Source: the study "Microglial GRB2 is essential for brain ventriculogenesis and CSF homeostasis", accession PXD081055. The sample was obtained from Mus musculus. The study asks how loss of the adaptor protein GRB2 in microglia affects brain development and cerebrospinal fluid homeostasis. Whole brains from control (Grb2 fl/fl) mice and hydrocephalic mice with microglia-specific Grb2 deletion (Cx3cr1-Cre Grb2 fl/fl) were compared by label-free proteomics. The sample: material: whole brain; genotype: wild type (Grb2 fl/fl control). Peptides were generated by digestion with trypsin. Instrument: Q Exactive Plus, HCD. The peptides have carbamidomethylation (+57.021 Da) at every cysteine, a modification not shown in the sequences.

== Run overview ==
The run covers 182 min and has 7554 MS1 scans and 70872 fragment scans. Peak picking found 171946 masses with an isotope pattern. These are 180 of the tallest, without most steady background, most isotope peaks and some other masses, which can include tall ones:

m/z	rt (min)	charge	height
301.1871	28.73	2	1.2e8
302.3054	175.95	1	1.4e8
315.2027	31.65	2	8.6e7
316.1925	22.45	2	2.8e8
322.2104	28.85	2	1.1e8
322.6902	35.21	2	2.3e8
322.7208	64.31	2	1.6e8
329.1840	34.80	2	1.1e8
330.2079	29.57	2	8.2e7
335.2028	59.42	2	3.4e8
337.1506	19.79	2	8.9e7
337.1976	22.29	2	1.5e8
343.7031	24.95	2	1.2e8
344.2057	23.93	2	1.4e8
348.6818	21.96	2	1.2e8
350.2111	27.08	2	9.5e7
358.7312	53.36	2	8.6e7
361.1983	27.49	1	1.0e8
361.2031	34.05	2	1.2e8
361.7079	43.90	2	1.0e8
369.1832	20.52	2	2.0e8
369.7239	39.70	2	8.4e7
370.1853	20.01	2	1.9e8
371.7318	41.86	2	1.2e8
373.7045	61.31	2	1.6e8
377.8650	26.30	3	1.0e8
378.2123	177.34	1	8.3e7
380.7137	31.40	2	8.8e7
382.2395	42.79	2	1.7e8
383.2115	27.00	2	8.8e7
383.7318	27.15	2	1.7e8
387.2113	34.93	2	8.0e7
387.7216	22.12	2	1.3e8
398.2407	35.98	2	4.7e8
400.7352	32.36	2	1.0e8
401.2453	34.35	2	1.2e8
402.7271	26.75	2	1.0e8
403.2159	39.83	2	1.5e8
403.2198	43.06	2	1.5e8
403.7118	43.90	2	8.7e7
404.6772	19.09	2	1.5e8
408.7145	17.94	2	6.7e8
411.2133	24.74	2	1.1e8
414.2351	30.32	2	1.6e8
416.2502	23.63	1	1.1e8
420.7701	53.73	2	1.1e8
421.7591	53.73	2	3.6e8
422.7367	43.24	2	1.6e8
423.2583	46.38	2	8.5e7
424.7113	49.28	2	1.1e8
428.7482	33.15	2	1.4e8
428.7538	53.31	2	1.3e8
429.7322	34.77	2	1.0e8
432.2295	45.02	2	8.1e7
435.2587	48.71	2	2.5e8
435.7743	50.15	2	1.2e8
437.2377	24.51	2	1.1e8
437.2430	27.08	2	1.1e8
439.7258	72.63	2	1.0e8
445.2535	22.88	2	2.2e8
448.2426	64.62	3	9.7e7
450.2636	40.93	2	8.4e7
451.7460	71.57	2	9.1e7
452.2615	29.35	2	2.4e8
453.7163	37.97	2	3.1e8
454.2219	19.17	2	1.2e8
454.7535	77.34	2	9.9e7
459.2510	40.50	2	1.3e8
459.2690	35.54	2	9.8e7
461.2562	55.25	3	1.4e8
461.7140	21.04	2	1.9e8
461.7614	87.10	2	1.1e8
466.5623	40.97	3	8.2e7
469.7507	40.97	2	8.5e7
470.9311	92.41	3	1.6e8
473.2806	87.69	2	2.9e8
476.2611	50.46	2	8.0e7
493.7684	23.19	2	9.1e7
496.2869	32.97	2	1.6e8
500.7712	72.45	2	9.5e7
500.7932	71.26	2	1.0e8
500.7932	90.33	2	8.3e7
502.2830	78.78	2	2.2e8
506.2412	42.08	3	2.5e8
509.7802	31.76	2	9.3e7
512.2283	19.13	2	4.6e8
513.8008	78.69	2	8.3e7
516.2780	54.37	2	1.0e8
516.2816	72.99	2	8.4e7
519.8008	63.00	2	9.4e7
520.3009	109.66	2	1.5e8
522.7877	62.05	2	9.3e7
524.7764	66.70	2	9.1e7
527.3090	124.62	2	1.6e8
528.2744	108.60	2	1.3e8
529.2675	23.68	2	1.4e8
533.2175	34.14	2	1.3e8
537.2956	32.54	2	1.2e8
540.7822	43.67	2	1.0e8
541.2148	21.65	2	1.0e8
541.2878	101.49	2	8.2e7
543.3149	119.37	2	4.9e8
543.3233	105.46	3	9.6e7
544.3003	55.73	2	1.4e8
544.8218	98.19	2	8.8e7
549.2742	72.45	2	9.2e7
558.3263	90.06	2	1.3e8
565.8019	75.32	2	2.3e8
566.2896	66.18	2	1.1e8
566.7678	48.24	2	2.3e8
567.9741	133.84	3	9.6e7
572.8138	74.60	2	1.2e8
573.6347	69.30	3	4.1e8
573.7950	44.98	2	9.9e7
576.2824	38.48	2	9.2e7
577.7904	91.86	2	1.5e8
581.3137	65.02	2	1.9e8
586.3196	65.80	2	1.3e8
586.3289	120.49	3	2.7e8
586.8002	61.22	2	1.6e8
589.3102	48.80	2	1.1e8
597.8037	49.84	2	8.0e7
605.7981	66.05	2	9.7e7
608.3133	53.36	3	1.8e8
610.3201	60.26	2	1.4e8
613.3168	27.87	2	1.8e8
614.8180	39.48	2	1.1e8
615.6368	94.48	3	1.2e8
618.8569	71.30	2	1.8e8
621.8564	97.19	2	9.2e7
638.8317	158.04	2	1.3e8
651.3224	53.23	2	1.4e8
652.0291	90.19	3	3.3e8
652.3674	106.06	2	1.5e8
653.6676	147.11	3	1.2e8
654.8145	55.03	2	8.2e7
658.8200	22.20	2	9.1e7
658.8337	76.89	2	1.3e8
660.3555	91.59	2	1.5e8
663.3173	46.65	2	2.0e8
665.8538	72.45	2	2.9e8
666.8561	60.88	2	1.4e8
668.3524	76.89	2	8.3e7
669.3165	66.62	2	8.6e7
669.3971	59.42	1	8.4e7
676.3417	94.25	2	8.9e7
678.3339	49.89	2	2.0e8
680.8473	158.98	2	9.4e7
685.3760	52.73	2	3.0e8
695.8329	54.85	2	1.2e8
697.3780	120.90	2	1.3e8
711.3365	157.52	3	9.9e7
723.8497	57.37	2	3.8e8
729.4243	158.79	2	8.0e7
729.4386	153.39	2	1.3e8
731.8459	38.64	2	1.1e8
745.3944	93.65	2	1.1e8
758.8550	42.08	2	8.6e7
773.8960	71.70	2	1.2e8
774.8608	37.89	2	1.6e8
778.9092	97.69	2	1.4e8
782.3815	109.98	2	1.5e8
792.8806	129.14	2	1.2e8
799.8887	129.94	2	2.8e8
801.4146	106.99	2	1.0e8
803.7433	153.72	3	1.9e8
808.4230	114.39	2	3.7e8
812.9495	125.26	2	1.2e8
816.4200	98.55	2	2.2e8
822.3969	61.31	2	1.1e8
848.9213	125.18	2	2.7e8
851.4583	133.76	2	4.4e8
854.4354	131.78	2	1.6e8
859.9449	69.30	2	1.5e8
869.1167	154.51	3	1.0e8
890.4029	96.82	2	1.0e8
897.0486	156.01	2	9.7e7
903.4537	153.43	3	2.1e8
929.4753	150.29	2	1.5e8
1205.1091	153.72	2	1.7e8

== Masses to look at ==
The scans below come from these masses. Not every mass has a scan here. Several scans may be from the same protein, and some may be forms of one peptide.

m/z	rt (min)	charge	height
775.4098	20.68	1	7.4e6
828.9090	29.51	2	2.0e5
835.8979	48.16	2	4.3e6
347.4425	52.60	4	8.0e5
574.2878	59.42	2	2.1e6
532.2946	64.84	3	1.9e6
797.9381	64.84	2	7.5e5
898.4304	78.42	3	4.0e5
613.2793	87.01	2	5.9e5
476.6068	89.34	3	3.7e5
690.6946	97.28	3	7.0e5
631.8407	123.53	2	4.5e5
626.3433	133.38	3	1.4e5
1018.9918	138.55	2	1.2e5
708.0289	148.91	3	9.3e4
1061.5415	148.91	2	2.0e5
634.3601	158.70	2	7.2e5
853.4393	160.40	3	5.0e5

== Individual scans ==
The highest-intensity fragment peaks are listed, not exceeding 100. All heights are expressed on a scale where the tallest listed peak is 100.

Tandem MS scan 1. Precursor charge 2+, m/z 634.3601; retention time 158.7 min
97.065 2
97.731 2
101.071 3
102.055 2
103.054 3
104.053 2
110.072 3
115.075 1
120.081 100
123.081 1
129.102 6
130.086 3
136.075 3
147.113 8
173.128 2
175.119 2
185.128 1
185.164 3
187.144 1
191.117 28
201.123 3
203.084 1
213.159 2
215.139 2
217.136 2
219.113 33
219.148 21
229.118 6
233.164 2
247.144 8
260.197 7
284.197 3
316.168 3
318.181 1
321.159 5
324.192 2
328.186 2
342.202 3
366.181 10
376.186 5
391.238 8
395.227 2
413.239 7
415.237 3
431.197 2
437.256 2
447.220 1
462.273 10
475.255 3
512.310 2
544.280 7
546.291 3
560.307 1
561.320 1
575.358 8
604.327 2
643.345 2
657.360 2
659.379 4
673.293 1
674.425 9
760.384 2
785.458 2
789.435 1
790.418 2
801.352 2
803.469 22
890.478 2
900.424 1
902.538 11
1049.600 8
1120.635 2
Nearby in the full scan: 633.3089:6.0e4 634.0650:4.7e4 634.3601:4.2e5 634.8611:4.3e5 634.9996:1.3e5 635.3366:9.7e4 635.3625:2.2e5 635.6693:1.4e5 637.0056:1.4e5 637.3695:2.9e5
Matches:
  FAFVEVIAMIK (almost certain)
Peaks accounted for:
102.055 → Imm-E
104.053 → Imm-M
120.081 → Imm-F
129.102 → y1-H2O
130.086 → y1-NH3
147.113 → y1
185.128 → IA internal
185.164 → VI-CO internal
191.117 → a2
201.123 → VE-CO internal
203.084 → AM internal
213.159 → VI internal
219.113 → b2
219.148 → FV-CO internal
229.118 → VE internal
247.144 → FV internal
260.197 → y2
284.197 → VIA internal
316.168 → IAM internal
318.181 → AFV internal
324.192 → EVI-H2O internal
328.186 → VEV internal
342.202 → EVI internal
366.181 → b3
376.186 → FVE internal
391.238 → y3
413.239 → EVIA internal
415.237 → VIAM internal
447.220 → AFVE internal
462.273 → y4
475.255 → FVEV internal
575.358 → y5
674.425 → y6
785.458 → y7-H2O
803.469 → y7
902.538 → y8
1049.600 → y9
1120.635 → y10

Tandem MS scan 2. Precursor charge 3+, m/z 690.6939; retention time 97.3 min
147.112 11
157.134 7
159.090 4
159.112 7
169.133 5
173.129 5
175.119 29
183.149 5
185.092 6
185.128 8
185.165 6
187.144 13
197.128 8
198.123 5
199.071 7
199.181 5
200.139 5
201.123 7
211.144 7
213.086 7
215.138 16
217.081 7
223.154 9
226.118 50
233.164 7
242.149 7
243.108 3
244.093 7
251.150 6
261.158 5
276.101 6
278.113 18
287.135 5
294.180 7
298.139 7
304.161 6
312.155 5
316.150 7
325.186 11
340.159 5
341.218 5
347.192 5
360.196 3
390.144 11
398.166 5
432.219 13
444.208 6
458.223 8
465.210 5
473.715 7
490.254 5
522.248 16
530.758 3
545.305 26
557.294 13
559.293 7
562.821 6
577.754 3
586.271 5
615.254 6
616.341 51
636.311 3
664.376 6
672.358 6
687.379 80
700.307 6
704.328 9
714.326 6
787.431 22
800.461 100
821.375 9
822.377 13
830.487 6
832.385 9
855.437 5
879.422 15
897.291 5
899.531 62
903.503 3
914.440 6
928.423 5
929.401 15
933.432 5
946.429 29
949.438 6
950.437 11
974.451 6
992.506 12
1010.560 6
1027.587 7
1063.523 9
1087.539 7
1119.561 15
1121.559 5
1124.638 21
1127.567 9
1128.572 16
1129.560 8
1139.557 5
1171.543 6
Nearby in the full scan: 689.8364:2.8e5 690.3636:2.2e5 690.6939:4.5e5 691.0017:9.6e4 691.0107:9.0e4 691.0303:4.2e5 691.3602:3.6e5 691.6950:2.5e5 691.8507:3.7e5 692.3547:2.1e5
Matches:
  LTDQVM[Oxidation]QNPQVLAALQER (almost certain)
Peaks accounted for:
157.134 → LA-CO internal
175.119 → y1
185.128 → LA internal
187.144 → a2
197.128 → b2-H2O
198.123 → PQ-CO internal
199.071 → TD-H2O internal
215.138 → b2
217.081 → TD internal
226.118 → PQ internal
242.149 → LQ internal
243.108 → QN internal
244.093 → DQ internal
276.101 → M[Oxidation]Q internal
287.135 → y2-NH3
304.161 → y2
312.155 → b3-H2O
325.186 → PQV internal
340.159 → QNP internal
341.218 → QVL internal
390.144 → M[Oxidation]QN internal
432.219 → y3
444.208 → TDQV internal
458.223 → b4
545.305 → y4
557.294 → b5
562.821 → y10^2
616.341 → y5
687.379 → y6
704.328 → b6
800.461 → y7
832.385 → b7
899.531 → y8
928.423 → b8-H2O
929.401 → b8-NH3
946.429 → b8
1010.560 → y9-NH3
1027.587 → y9
1124.638 → y10
1171.543 → b10

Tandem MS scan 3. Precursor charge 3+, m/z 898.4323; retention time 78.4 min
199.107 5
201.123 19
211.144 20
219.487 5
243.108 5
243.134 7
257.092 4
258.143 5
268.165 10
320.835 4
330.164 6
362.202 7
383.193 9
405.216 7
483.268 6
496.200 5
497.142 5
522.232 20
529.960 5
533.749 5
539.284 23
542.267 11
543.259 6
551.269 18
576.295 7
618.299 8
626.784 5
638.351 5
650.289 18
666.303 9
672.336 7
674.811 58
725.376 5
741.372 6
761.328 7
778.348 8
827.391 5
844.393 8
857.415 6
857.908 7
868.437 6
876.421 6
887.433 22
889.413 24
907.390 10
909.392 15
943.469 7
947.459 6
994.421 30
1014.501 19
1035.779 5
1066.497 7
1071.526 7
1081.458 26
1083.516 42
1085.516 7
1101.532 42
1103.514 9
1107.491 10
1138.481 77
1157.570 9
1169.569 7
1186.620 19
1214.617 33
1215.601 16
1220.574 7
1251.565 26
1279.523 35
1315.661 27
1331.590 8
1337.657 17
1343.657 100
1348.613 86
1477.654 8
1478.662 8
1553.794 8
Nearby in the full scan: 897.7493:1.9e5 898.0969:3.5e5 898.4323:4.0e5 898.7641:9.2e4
Matches: none found

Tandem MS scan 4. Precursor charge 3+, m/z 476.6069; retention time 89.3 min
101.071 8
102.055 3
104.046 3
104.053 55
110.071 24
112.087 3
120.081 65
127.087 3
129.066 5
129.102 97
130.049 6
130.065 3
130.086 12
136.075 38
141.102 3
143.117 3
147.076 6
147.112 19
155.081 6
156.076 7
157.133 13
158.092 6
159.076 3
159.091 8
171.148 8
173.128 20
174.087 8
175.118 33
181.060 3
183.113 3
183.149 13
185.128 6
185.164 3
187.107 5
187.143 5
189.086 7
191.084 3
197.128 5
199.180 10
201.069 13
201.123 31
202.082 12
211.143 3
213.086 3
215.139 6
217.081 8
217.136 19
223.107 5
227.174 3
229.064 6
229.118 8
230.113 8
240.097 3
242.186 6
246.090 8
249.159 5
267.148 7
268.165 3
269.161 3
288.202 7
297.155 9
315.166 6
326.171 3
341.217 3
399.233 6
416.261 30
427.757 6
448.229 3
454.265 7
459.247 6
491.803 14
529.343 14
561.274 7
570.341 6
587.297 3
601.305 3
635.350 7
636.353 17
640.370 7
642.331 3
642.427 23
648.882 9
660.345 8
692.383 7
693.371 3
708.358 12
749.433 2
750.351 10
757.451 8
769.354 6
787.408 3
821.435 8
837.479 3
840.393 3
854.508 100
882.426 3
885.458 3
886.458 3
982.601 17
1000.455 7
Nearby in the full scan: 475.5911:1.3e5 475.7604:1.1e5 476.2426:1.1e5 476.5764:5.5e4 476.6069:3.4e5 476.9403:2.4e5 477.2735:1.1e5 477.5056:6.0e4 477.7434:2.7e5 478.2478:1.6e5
Matches:
  MNSIKPDLIQLR (almost certain)
Peaks accounted for:
101.071 → Imm-Q
104.053 → Imm-M
112.087 → Imm-R-NH3
158.092 → y1-NH3
175.118 → y1
229.064 → b2-NH3
246.090 → b2
288.202 → y2
297.155 → NSI-H2O internal
315.166 → NSI internal
326.171 → PDL internal
399.233 → y3-NH3
416.261 → y3
427.757 → y7^2
454.265 → IKPD internal
491.803 → y8^2
529.343 → y4
640.370 → y11-NH3^2
642.427 → y5
648.882 → y11^2
757.451 → y6
769.354 → b7-NH3
837.479 → y7-NH3
854.508 → y7
982.601 → y8

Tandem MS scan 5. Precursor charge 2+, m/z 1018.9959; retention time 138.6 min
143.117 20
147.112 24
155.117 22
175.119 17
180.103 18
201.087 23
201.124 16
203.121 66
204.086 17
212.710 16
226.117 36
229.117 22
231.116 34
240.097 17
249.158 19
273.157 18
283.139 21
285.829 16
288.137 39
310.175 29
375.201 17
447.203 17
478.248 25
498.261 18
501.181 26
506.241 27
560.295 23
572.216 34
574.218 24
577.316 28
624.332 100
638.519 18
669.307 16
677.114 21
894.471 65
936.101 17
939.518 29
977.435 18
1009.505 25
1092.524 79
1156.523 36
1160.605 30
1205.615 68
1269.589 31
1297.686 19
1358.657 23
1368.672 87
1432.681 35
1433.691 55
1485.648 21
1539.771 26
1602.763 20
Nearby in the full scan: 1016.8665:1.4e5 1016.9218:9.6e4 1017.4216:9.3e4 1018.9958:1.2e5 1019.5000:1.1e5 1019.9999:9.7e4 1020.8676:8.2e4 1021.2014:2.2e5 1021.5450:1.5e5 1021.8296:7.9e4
Matches:
  VMGFGLYLM[Oxidation]DGNVSNIYK (almost certain)
Peaks accounted for:
147.112 → y1
203.121 → a2
231.116 → b2
288.137 → b3
310.175 → y2
375.201 → GFGL internal
624.332 → y5
894.471 → y8
1009.505 → y9
1092.524 → y10-CH4SO
1156.523 → y10
1205.615 → y11-CH4SO
1269.589 → y11
1368.672 → y12-CH4SO
1432.681 → y12
1433.691 → y12 13C
1602.763 → y14

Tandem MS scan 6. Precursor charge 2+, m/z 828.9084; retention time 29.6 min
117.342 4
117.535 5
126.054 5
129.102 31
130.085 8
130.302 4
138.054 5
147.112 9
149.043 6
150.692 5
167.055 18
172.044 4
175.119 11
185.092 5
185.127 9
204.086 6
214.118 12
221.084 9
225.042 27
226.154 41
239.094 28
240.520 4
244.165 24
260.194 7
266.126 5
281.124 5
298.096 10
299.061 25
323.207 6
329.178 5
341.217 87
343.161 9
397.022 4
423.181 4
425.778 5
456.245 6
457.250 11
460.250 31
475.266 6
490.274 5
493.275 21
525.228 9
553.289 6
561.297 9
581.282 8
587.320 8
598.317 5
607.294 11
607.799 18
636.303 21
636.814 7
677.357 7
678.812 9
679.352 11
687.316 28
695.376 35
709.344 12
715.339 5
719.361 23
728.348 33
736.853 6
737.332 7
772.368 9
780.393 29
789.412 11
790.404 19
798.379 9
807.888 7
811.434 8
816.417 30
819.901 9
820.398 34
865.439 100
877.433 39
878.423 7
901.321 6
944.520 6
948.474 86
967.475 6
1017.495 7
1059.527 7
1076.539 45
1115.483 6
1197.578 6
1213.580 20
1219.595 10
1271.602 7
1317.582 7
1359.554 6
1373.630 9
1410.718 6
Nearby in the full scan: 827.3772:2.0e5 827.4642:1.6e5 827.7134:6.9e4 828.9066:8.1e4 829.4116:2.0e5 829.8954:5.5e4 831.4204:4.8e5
Matches:
  LAVCHQASASATPTSR (almost certain)
Peaks accounted for:
175.119 → y1
185.127 → b2
460.250 → y4
553.289 → a5
561.297 → y5
581.282 → b5
607.294 → y12^2
678.812 → y13-NH3^2
687.316 → y13^2
709.344 → b6
719.361 → y7
728.348 → y14-NH3^2
736.853 → y14^2
772.368 → y15^2
780.393 → b7
790.404 → y8
819.901 → precursor-H2O^2
820.398 → precursor-NH3^2
877.433 → y9
948.474 → y10
1059.527 → y11-NH3
1076.539 → y11
1197.578 → b12
1213.580 → y12
1373.630 → y13

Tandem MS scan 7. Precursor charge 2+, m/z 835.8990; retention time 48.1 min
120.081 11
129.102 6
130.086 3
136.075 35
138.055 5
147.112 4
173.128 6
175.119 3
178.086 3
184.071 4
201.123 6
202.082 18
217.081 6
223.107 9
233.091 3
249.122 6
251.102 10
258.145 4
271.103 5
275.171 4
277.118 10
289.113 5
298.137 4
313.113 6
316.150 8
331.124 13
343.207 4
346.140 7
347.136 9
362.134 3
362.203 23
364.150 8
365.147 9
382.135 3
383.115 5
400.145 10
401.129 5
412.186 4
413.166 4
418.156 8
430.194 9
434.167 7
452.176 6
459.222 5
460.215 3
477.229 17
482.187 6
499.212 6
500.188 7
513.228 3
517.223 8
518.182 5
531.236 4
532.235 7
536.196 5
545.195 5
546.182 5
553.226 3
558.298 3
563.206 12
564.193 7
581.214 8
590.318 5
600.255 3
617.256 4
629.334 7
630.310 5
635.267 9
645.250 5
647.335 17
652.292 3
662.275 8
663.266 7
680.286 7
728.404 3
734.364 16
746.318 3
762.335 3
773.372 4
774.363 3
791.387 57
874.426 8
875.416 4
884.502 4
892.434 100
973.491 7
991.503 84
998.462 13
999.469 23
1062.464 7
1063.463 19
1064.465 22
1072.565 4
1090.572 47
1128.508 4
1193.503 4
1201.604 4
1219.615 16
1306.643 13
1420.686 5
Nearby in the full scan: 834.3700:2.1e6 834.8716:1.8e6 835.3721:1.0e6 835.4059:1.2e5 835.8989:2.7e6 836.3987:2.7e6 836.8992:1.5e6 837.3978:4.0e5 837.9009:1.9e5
Matches:
  YSNSEVVTGSGLDSQK (almost certain)
Peaks accounted for:
129.102 → y1-H2O
130.086 → y1-NH3
136.075 → Imm-Y
147.112 → y1
173.128 → VT-CO internal
184.071 → SN-H2O internal
201.123 → VT internal
202.082 → SN internal
217.081 → SE internal
223.107 → a2
233.091 → b2-H2O
251.102 → b2
258.145 → y2-NH3
271.103 → SNS-H2O internal
275.171 → y2
289.113 → SNS internal
298.137 → SEV-H2O internal
313.113 → NSE-H2O internal
316.150 → SEV internal
331.124 → NSE internal
347.136 → b3-H2O
362.203 → y3
365.147 → b3
418.156 → SNSE internal
430.194 → NSEV internal
434.167 → b4-H2O
452.176 → b4
459.222 → y4-H2O
477.229 → y4
553.226 → a5
563.206 → b5-H2O
564.193 → b5-NH3
581.214 → b5
590.318 → y5
630.310 → y6-NH3
647.335 → y6
652.292 → a6
662.275 → b6-H2O
663.266 → b6-NH3
680.286 → b6
734.364 → y7
762.335 → b7-NH3
773.372 → y8-H2O
774.363 → y8-NH3
791.387 → y8
874.426 → y9-H2O
875.416 → y9-NH3
892.434 → y9
973.491 → y10-H2O
991.503 → y10
1063.463 → b11-H2O
1064.465 → b11-H2O 13C
1072.565 → y11-H2O
1090.572 → y11
1201.604 → y12-H2O
1219.615 → y12
1306.643 → y13
1420.686 → y14
Another precursor seems to contribute: AWGNNQDGVVASQPAR (2+, m/z 835.41): y1 175.119, y3 343.207, y5 558.298, y6 629.334, y7 728.404

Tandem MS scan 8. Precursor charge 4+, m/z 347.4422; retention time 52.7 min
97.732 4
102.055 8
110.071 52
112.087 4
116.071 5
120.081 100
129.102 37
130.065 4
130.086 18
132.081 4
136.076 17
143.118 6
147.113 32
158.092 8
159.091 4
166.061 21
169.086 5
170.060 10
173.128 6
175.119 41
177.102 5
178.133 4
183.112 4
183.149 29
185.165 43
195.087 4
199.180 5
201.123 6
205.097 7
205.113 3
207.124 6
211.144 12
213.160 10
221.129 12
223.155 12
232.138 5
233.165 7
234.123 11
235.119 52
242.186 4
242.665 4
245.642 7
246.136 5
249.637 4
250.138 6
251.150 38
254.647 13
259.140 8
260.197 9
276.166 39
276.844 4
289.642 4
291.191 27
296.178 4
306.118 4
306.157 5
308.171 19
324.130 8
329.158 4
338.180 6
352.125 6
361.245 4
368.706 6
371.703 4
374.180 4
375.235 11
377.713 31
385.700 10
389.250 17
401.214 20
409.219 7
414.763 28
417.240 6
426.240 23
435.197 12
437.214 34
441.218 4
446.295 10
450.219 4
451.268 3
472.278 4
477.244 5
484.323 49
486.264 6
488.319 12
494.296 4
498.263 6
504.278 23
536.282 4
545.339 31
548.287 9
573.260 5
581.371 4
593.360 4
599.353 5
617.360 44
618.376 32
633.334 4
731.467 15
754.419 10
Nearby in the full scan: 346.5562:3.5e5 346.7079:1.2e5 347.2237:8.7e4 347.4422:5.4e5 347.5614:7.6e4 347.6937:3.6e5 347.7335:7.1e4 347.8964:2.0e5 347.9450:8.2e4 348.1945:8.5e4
Matches:
  LHGEVPHIEVTR (almost certain)
Peaks accounted for:
102.055 → Imm-E
110.071 → Imm-H
112.087 → Imm-R-NH3
158.092 → y1-NH3
175.119 → y1
223.155 → a2
251.150 → b2
259.140 → y2-NH3
276.166 → y2
306.118 → HGE-H2O internal
308.171 → b3
324.130 → HGE internal
338.180 → b9^3
368.706 → y6-H2O^2
375.235 → y3
377.713 → y6^2
385.700 → b7^2
409.219 → a4
426.240 → y7^2
437.214 → b4
477.244 → PHIE internal
486.264 → y4-H2O
504.278 → y4
536.282 → b5
599.353 → y5-H2O
617.360 → y5
633.334 → b6
754.419 → y6

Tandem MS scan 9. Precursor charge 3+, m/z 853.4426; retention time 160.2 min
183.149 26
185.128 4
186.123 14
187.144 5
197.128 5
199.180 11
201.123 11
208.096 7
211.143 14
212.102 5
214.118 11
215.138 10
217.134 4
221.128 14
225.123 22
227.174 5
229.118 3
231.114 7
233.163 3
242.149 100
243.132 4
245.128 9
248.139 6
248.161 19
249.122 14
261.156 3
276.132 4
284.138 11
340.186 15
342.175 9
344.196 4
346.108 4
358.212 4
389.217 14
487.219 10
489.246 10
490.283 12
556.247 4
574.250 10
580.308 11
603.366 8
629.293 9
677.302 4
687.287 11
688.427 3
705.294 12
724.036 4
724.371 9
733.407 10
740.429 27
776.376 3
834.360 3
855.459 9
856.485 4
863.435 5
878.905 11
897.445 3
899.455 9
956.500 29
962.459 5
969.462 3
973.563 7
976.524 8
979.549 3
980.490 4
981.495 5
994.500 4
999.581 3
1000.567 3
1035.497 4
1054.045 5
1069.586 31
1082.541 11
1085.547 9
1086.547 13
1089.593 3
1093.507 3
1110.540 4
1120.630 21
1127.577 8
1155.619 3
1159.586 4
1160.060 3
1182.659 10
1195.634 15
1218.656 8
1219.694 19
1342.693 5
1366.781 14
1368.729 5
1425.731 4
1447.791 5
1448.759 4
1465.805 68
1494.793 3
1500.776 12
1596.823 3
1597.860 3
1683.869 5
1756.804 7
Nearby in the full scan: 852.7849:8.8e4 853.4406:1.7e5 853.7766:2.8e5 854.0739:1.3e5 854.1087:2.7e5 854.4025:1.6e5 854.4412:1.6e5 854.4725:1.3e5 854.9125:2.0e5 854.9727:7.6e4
Matches:
  IQFPIEM[Oxidation]SMPWILTDHILETK (almost certain)
Peaks accounted for:
183.149 → PI-CO internal
187.144 → LT-CO internal
197.128 → LT-H2O internal
199.180 → IL-CO internal
211.143 → PI internal
215.138 → LT internal
217.134 → FP-CO internal
225.123 → b2-NH3
227.174 → IL internal
242.149 → b2
243.132 → IE internal
245.128 → FP internal
248.139 → QF-CO internal
248.161 → y2
276.132 → QF internal
284.138 → PW internal
340.186 → PIE internal
358.212 → FPI internal
389.217 → b3
487.219 → PIEM[Oxidation] internal
490.283 → y4
574.250 → PIEM[Oxidation]S internal
603.366 → y5
705.294 → PIEM[Oxidation]SM internal
724.036 → y18^3
724.371 → y18^3 13C
733.407 → y12^2
740.429 → y6
855.459 → y7
956.500 → y8
962.459 → b8
969.462 → b16-H2O^2
980.490 → y16^2
1069.586 → y9
1082.541 → b18-H2O^2
1085.547 → y18^2
1093.507 → b9
1182.659 → y10
1368.729 → y11
1447.791 → y12-H2O
1448.759 → y12-NH3
1465.805 → y12
1596.823 → y13
1683.869 → y14

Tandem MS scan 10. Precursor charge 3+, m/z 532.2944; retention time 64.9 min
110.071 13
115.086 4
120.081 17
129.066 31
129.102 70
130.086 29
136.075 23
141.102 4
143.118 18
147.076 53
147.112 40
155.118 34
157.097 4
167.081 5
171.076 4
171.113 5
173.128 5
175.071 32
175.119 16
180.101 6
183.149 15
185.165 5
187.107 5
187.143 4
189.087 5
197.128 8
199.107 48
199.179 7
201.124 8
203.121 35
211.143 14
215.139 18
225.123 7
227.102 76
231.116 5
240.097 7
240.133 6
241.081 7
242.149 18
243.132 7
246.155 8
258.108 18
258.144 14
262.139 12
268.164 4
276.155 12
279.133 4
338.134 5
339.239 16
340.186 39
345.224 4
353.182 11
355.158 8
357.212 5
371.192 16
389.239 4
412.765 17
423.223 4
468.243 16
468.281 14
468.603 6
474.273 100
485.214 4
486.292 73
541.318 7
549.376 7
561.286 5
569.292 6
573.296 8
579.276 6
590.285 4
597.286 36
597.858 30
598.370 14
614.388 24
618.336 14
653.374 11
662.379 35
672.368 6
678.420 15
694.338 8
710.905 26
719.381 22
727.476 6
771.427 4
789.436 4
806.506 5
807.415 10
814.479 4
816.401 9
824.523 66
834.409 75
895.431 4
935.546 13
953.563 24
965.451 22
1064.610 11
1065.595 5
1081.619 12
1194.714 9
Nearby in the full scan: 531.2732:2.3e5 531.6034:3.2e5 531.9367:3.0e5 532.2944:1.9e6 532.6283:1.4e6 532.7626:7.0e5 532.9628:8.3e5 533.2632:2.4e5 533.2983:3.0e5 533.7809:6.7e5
Matches:
  SSPEIQEPIKPLEK (almost certain)
Peaks accounted for:
129.102 → y1-H2O
130.086 → y1-NH3
147.076 → a2
147.112 → y1
175.071 → b2
258.144 → y2-H2O
276.155 → y2
339.239 → PIK internal
340.186 → PEI internal
353.182 → EIQ-H2O internal
355.158 → QEP internal
371.192 → EIQ internal
389.239 → y3
412.765 → y7^2
468.243 → PEIQ internal
468.281 → y4-H2O
474.273 → y12^3
486.292 → y4
541.318 → y9^2
549.376 → PIKPL internal
597.286 → PEIQE internal
597.858 → y10^2
614.388 → y5
653.374 → y11-H2O^2
662.379 → y11^2
678.420 → PIKPLE internal
694.338 → PEIQEP internal
710.905 → y12^2
727.476 → y6
806.506 → y7-H2O
824.523 → y7
935.546 → y8-H2O
953.563 → y8
1081.619 → y9
1194.714 → y10

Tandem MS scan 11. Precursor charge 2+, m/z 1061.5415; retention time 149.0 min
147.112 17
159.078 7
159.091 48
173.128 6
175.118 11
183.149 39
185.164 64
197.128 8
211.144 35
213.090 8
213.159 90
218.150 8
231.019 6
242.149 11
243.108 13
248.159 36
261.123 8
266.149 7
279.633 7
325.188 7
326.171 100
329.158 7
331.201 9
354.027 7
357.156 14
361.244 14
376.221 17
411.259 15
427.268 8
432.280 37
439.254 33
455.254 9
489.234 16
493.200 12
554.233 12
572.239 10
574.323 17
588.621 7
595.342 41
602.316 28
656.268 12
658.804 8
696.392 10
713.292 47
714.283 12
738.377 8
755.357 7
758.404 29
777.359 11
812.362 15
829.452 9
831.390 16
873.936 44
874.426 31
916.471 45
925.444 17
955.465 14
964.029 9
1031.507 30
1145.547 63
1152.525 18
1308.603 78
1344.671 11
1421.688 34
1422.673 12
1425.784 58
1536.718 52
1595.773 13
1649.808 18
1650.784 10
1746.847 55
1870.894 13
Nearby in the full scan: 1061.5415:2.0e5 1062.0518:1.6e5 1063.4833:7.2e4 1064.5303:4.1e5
Matches:
  VLYPLDLYNDSAYYALTK (almost certain)
Peaks accounted for:
147.112 → y1
183.149 → PL-CO internal
185.164 → a2
211.144 → PL internal
213.159 → b2
248.159 → y2
261.123 → YP internal
326.171 → PLD internal
361.244 → y3
376.221 → b3
432.280 → y4
439.254 → PLDL internal
489.234 → YPLD internal
595.342 → y5
602.316 → PLDLY internal
758.404 → y6
829.452 → y7
873.936 → y15^2
916.471 → y8
955.465 → y16^2
1031.507 → y9
1145.547 → y10
1308.603 → y11
1421.688 → y12
1536.718 → y13
1649.808 → y14
1746.847 → y15

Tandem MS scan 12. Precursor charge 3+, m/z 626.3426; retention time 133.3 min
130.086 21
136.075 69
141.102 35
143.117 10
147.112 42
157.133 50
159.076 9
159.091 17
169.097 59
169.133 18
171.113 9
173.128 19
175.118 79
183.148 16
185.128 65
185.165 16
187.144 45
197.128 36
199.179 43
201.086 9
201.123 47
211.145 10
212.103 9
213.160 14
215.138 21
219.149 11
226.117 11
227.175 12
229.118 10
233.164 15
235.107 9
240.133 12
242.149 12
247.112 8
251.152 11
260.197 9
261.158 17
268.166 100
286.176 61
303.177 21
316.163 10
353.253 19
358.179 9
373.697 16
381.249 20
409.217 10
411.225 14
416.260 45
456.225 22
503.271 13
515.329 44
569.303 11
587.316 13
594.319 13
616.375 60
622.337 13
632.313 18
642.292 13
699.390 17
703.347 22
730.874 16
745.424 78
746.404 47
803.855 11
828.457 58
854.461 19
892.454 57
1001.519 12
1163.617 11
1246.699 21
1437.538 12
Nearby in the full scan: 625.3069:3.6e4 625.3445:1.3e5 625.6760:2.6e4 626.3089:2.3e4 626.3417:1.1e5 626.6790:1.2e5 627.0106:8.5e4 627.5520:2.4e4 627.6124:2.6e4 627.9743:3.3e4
Matches:
  IATIPAFGTIM[Oxidation]ETVIQR (almost certain)
Peaks accounted for:
141.102 → PA-CO internal
157.133 → a2
159.076 → GT internal
169.097 → PA internal
173.128 → TV-CO internal
175.118 → y1
183.148 → IP-CO internal
185.128 → b2
185.165 → VI-CO internal
187.144 → TI-CO internal
197.128 → TI-H2O internal
201.123 → TV internal
211.145 → IP internal
213.160 → VI internal
215.138 → TI internal
242.149 → IQ internal
268.166 → b3-H2O
286.176 → b3
303.177 → y2
316.163 → PAF internal
381.249 → b4-H2O
416.260 → y3
503.271 → y8^2
515.329 → y4
587.316 → PAFGTI internal
616.375 → y5
730.874 → y13-H2O^2
745.424 → y6
828.457 → y7-CH4SO
892.454 → y7

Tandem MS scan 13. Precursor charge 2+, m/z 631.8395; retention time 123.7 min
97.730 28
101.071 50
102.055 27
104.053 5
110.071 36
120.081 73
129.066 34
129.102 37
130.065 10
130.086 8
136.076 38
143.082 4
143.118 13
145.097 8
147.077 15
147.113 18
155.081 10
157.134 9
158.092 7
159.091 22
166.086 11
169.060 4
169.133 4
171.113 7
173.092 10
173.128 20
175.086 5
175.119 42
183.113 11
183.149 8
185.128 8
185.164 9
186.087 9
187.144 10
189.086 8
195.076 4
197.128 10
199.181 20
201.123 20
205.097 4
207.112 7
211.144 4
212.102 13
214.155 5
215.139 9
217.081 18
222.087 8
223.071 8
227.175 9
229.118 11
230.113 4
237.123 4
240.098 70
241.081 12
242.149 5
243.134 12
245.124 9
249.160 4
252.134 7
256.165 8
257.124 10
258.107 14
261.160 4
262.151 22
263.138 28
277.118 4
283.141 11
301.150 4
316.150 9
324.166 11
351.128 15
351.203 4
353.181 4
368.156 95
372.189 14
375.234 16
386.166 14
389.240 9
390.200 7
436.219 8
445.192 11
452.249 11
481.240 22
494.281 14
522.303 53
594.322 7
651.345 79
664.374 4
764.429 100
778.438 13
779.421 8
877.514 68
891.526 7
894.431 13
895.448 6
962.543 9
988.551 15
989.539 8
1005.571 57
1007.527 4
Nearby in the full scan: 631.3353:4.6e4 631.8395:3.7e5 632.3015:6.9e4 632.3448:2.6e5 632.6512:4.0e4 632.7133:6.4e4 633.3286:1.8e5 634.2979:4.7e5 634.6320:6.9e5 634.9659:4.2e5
Matches:
  EQQLLEFLSR (almost certain)
Peaks accounted for:
101.071 → Imm-Q
102.055 → a1
120.081 → Imm-F
158.092 → y1-NH3
173.128 → LS-CO internal
175.119 → y1
183.113 → LS-H2O internal
199.181 → LL-CO internal
201.123 → LS internal
214.155 → QL-CO internal
215.139 → LE-CO internal
227.175 → LL internal
230.113 → a2
240.098 → b2-H2O
241.081 → b2-NH3
242.149 → QL internal
243.134 → LE internal
245.124 → y2-NH3
257.124 → QQ internal
258.107 → b2
261.160 → FL internal
262.151 → y2
277.118 → EF internal
368.156 → b3-H2O
372.189 → LEF-H2O internal
375.234 → y3
386.166 → b3
390.200 → LEF internal
481.240 → b4-H2O
494.281 → y8-H2O^2
522.303 → y4
594.322 → b5-H2O
651.345 → y5
764.429 → y6
877.514 → y7
988.551 → y8-NH3
1005.571 → y8

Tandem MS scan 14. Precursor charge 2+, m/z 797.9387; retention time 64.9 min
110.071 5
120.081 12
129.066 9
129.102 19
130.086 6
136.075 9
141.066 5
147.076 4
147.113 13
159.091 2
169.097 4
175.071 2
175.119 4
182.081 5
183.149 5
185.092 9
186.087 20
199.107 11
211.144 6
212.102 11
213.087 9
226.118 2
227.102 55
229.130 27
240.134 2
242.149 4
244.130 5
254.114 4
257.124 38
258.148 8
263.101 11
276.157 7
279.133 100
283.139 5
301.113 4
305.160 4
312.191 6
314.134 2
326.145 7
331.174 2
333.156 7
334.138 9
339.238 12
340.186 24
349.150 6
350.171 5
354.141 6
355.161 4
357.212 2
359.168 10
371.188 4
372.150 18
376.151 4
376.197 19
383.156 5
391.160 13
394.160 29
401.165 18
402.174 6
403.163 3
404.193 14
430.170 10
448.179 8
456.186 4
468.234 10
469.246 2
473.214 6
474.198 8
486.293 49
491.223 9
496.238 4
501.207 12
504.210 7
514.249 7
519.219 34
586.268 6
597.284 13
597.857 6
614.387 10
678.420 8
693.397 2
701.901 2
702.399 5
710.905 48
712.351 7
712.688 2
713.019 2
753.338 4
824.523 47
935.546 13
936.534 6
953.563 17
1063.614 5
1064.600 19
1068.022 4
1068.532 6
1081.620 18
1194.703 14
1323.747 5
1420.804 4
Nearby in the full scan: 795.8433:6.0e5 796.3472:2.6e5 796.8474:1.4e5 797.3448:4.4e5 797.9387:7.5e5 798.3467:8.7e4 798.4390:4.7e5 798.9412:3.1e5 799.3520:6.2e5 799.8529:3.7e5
The same neutral mass as scan 10, at another charge and at about the same time. The peaks in common include scan 10's y4, y5, y7, y8, y9, y10, y10^2 and y12^2.
Matches:
  SSPEIQEPIKPLEK (almost certain)
Peaks accounted for:
129.102 → y1-H2O
130.086 → y1-NH3
147.076 → a2
147.113 → y1
175.071 → b2
244.130 → a3
254.114 → b3-H2O
258.148 → y2-H2O
276.157 → y2
314.134 → SPE internal
339.238 → PIK internal
340.186 → PEI internal
355.161 → QEP internal
383.156 → b4-H2O
401.165 → b4
486.293 → y4
496.238 → b5-H2O
514.249 → b5
597.284 → PEIQE internal
597.857 → y10^2
614.387 → y5
678.420 → PIKPLE internal
701.901 → y12-H2O^2
710.905 → y12^2
753.338 → b7-H2O
824.523 → y7
935.546 → y8-H2O
936.534 → y8-NH3
953.563 → y8
1063.614 → y9-H2O
1064.600 → y9-NH3
1081.620 → y9
1194.703 → y10
1323.747 → y11
1420.804 → y12

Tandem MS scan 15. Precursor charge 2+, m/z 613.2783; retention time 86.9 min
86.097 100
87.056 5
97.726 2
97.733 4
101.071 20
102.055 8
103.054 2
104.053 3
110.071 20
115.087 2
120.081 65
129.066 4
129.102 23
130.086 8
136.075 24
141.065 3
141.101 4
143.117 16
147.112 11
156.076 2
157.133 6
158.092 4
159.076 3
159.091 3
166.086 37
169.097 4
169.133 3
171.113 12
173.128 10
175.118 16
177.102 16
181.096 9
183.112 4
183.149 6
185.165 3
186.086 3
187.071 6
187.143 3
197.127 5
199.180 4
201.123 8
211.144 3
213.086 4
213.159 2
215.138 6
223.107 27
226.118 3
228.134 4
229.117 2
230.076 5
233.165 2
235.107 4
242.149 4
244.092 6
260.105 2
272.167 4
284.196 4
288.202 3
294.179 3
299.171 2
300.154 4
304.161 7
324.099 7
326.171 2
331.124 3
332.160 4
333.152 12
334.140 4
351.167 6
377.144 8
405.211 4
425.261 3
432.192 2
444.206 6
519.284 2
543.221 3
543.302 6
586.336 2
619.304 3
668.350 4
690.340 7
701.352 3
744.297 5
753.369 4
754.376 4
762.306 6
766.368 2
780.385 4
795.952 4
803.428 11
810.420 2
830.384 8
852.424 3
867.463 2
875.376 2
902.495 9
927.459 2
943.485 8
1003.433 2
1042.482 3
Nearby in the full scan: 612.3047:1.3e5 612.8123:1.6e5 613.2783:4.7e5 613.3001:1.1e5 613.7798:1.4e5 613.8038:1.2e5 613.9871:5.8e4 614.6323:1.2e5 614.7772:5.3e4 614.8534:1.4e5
Matches: unassigned

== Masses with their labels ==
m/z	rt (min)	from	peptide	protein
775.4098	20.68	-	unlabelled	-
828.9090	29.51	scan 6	LAVCHQASASATPTSR	Slc25a18
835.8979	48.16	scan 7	YSNSEVVTGSGLDSQK	Cyfip2
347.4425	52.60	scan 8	LHGEVPHIEVTR	Relch
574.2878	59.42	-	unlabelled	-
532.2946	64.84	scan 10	SSPEIQEPIKPLEK	Relch
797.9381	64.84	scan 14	SSPEIQEPIKPLEK	Relch
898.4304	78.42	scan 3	unlabelled	-
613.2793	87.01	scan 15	unlabelled	-
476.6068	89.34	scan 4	MNSIKPDLIQLR	Pik3r1 (or a close relative)
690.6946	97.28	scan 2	LTDQVM[Oxidation]QNPQVLAALQER	Nap1l4
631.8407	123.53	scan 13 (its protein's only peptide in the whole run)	EQQLLEFLSR	Ttc5 (rests on one peptide)
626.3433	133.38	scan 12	IATIPAFGTIM[Oxidation]ETVIQR	Relch
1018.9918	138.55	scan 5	VMGFGLYLM[Oxidation]DGNVSNIYK	Cyfip2
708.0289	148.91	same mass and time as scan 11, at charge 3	VLYPLDLYNDSAYYALTK	Cyfip2
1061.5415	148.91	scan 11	VLYPLDLYNDSAYYALTK	Cyfip2
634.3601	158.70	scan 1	FAFVEVIAMIK	Cyfip2
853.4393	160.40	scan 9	IQFPIEM[Oxidation]SMPWILTDHILETK	Cyfip2 (or a close relative)

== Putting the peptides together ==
- Scans 1, 5, 7, 9 and 11: 5 peptides of Cytoplasmic FMR1-interacting protein 2 (Cyfip2, Q5SQX6). These scans cover residues 266-283, 366-381, 448-458, 635-655 and 663-680 of its 1253 residues. 1 of the peptides could also come from a close relative.
- Scans 8, 10, 12 and 14: 3 peptides of RAB11-binding protein RELCH (Relch, Q148V7). These scans cover residues 243-256, 775-786 and 1021-1037 of its 1216 residues.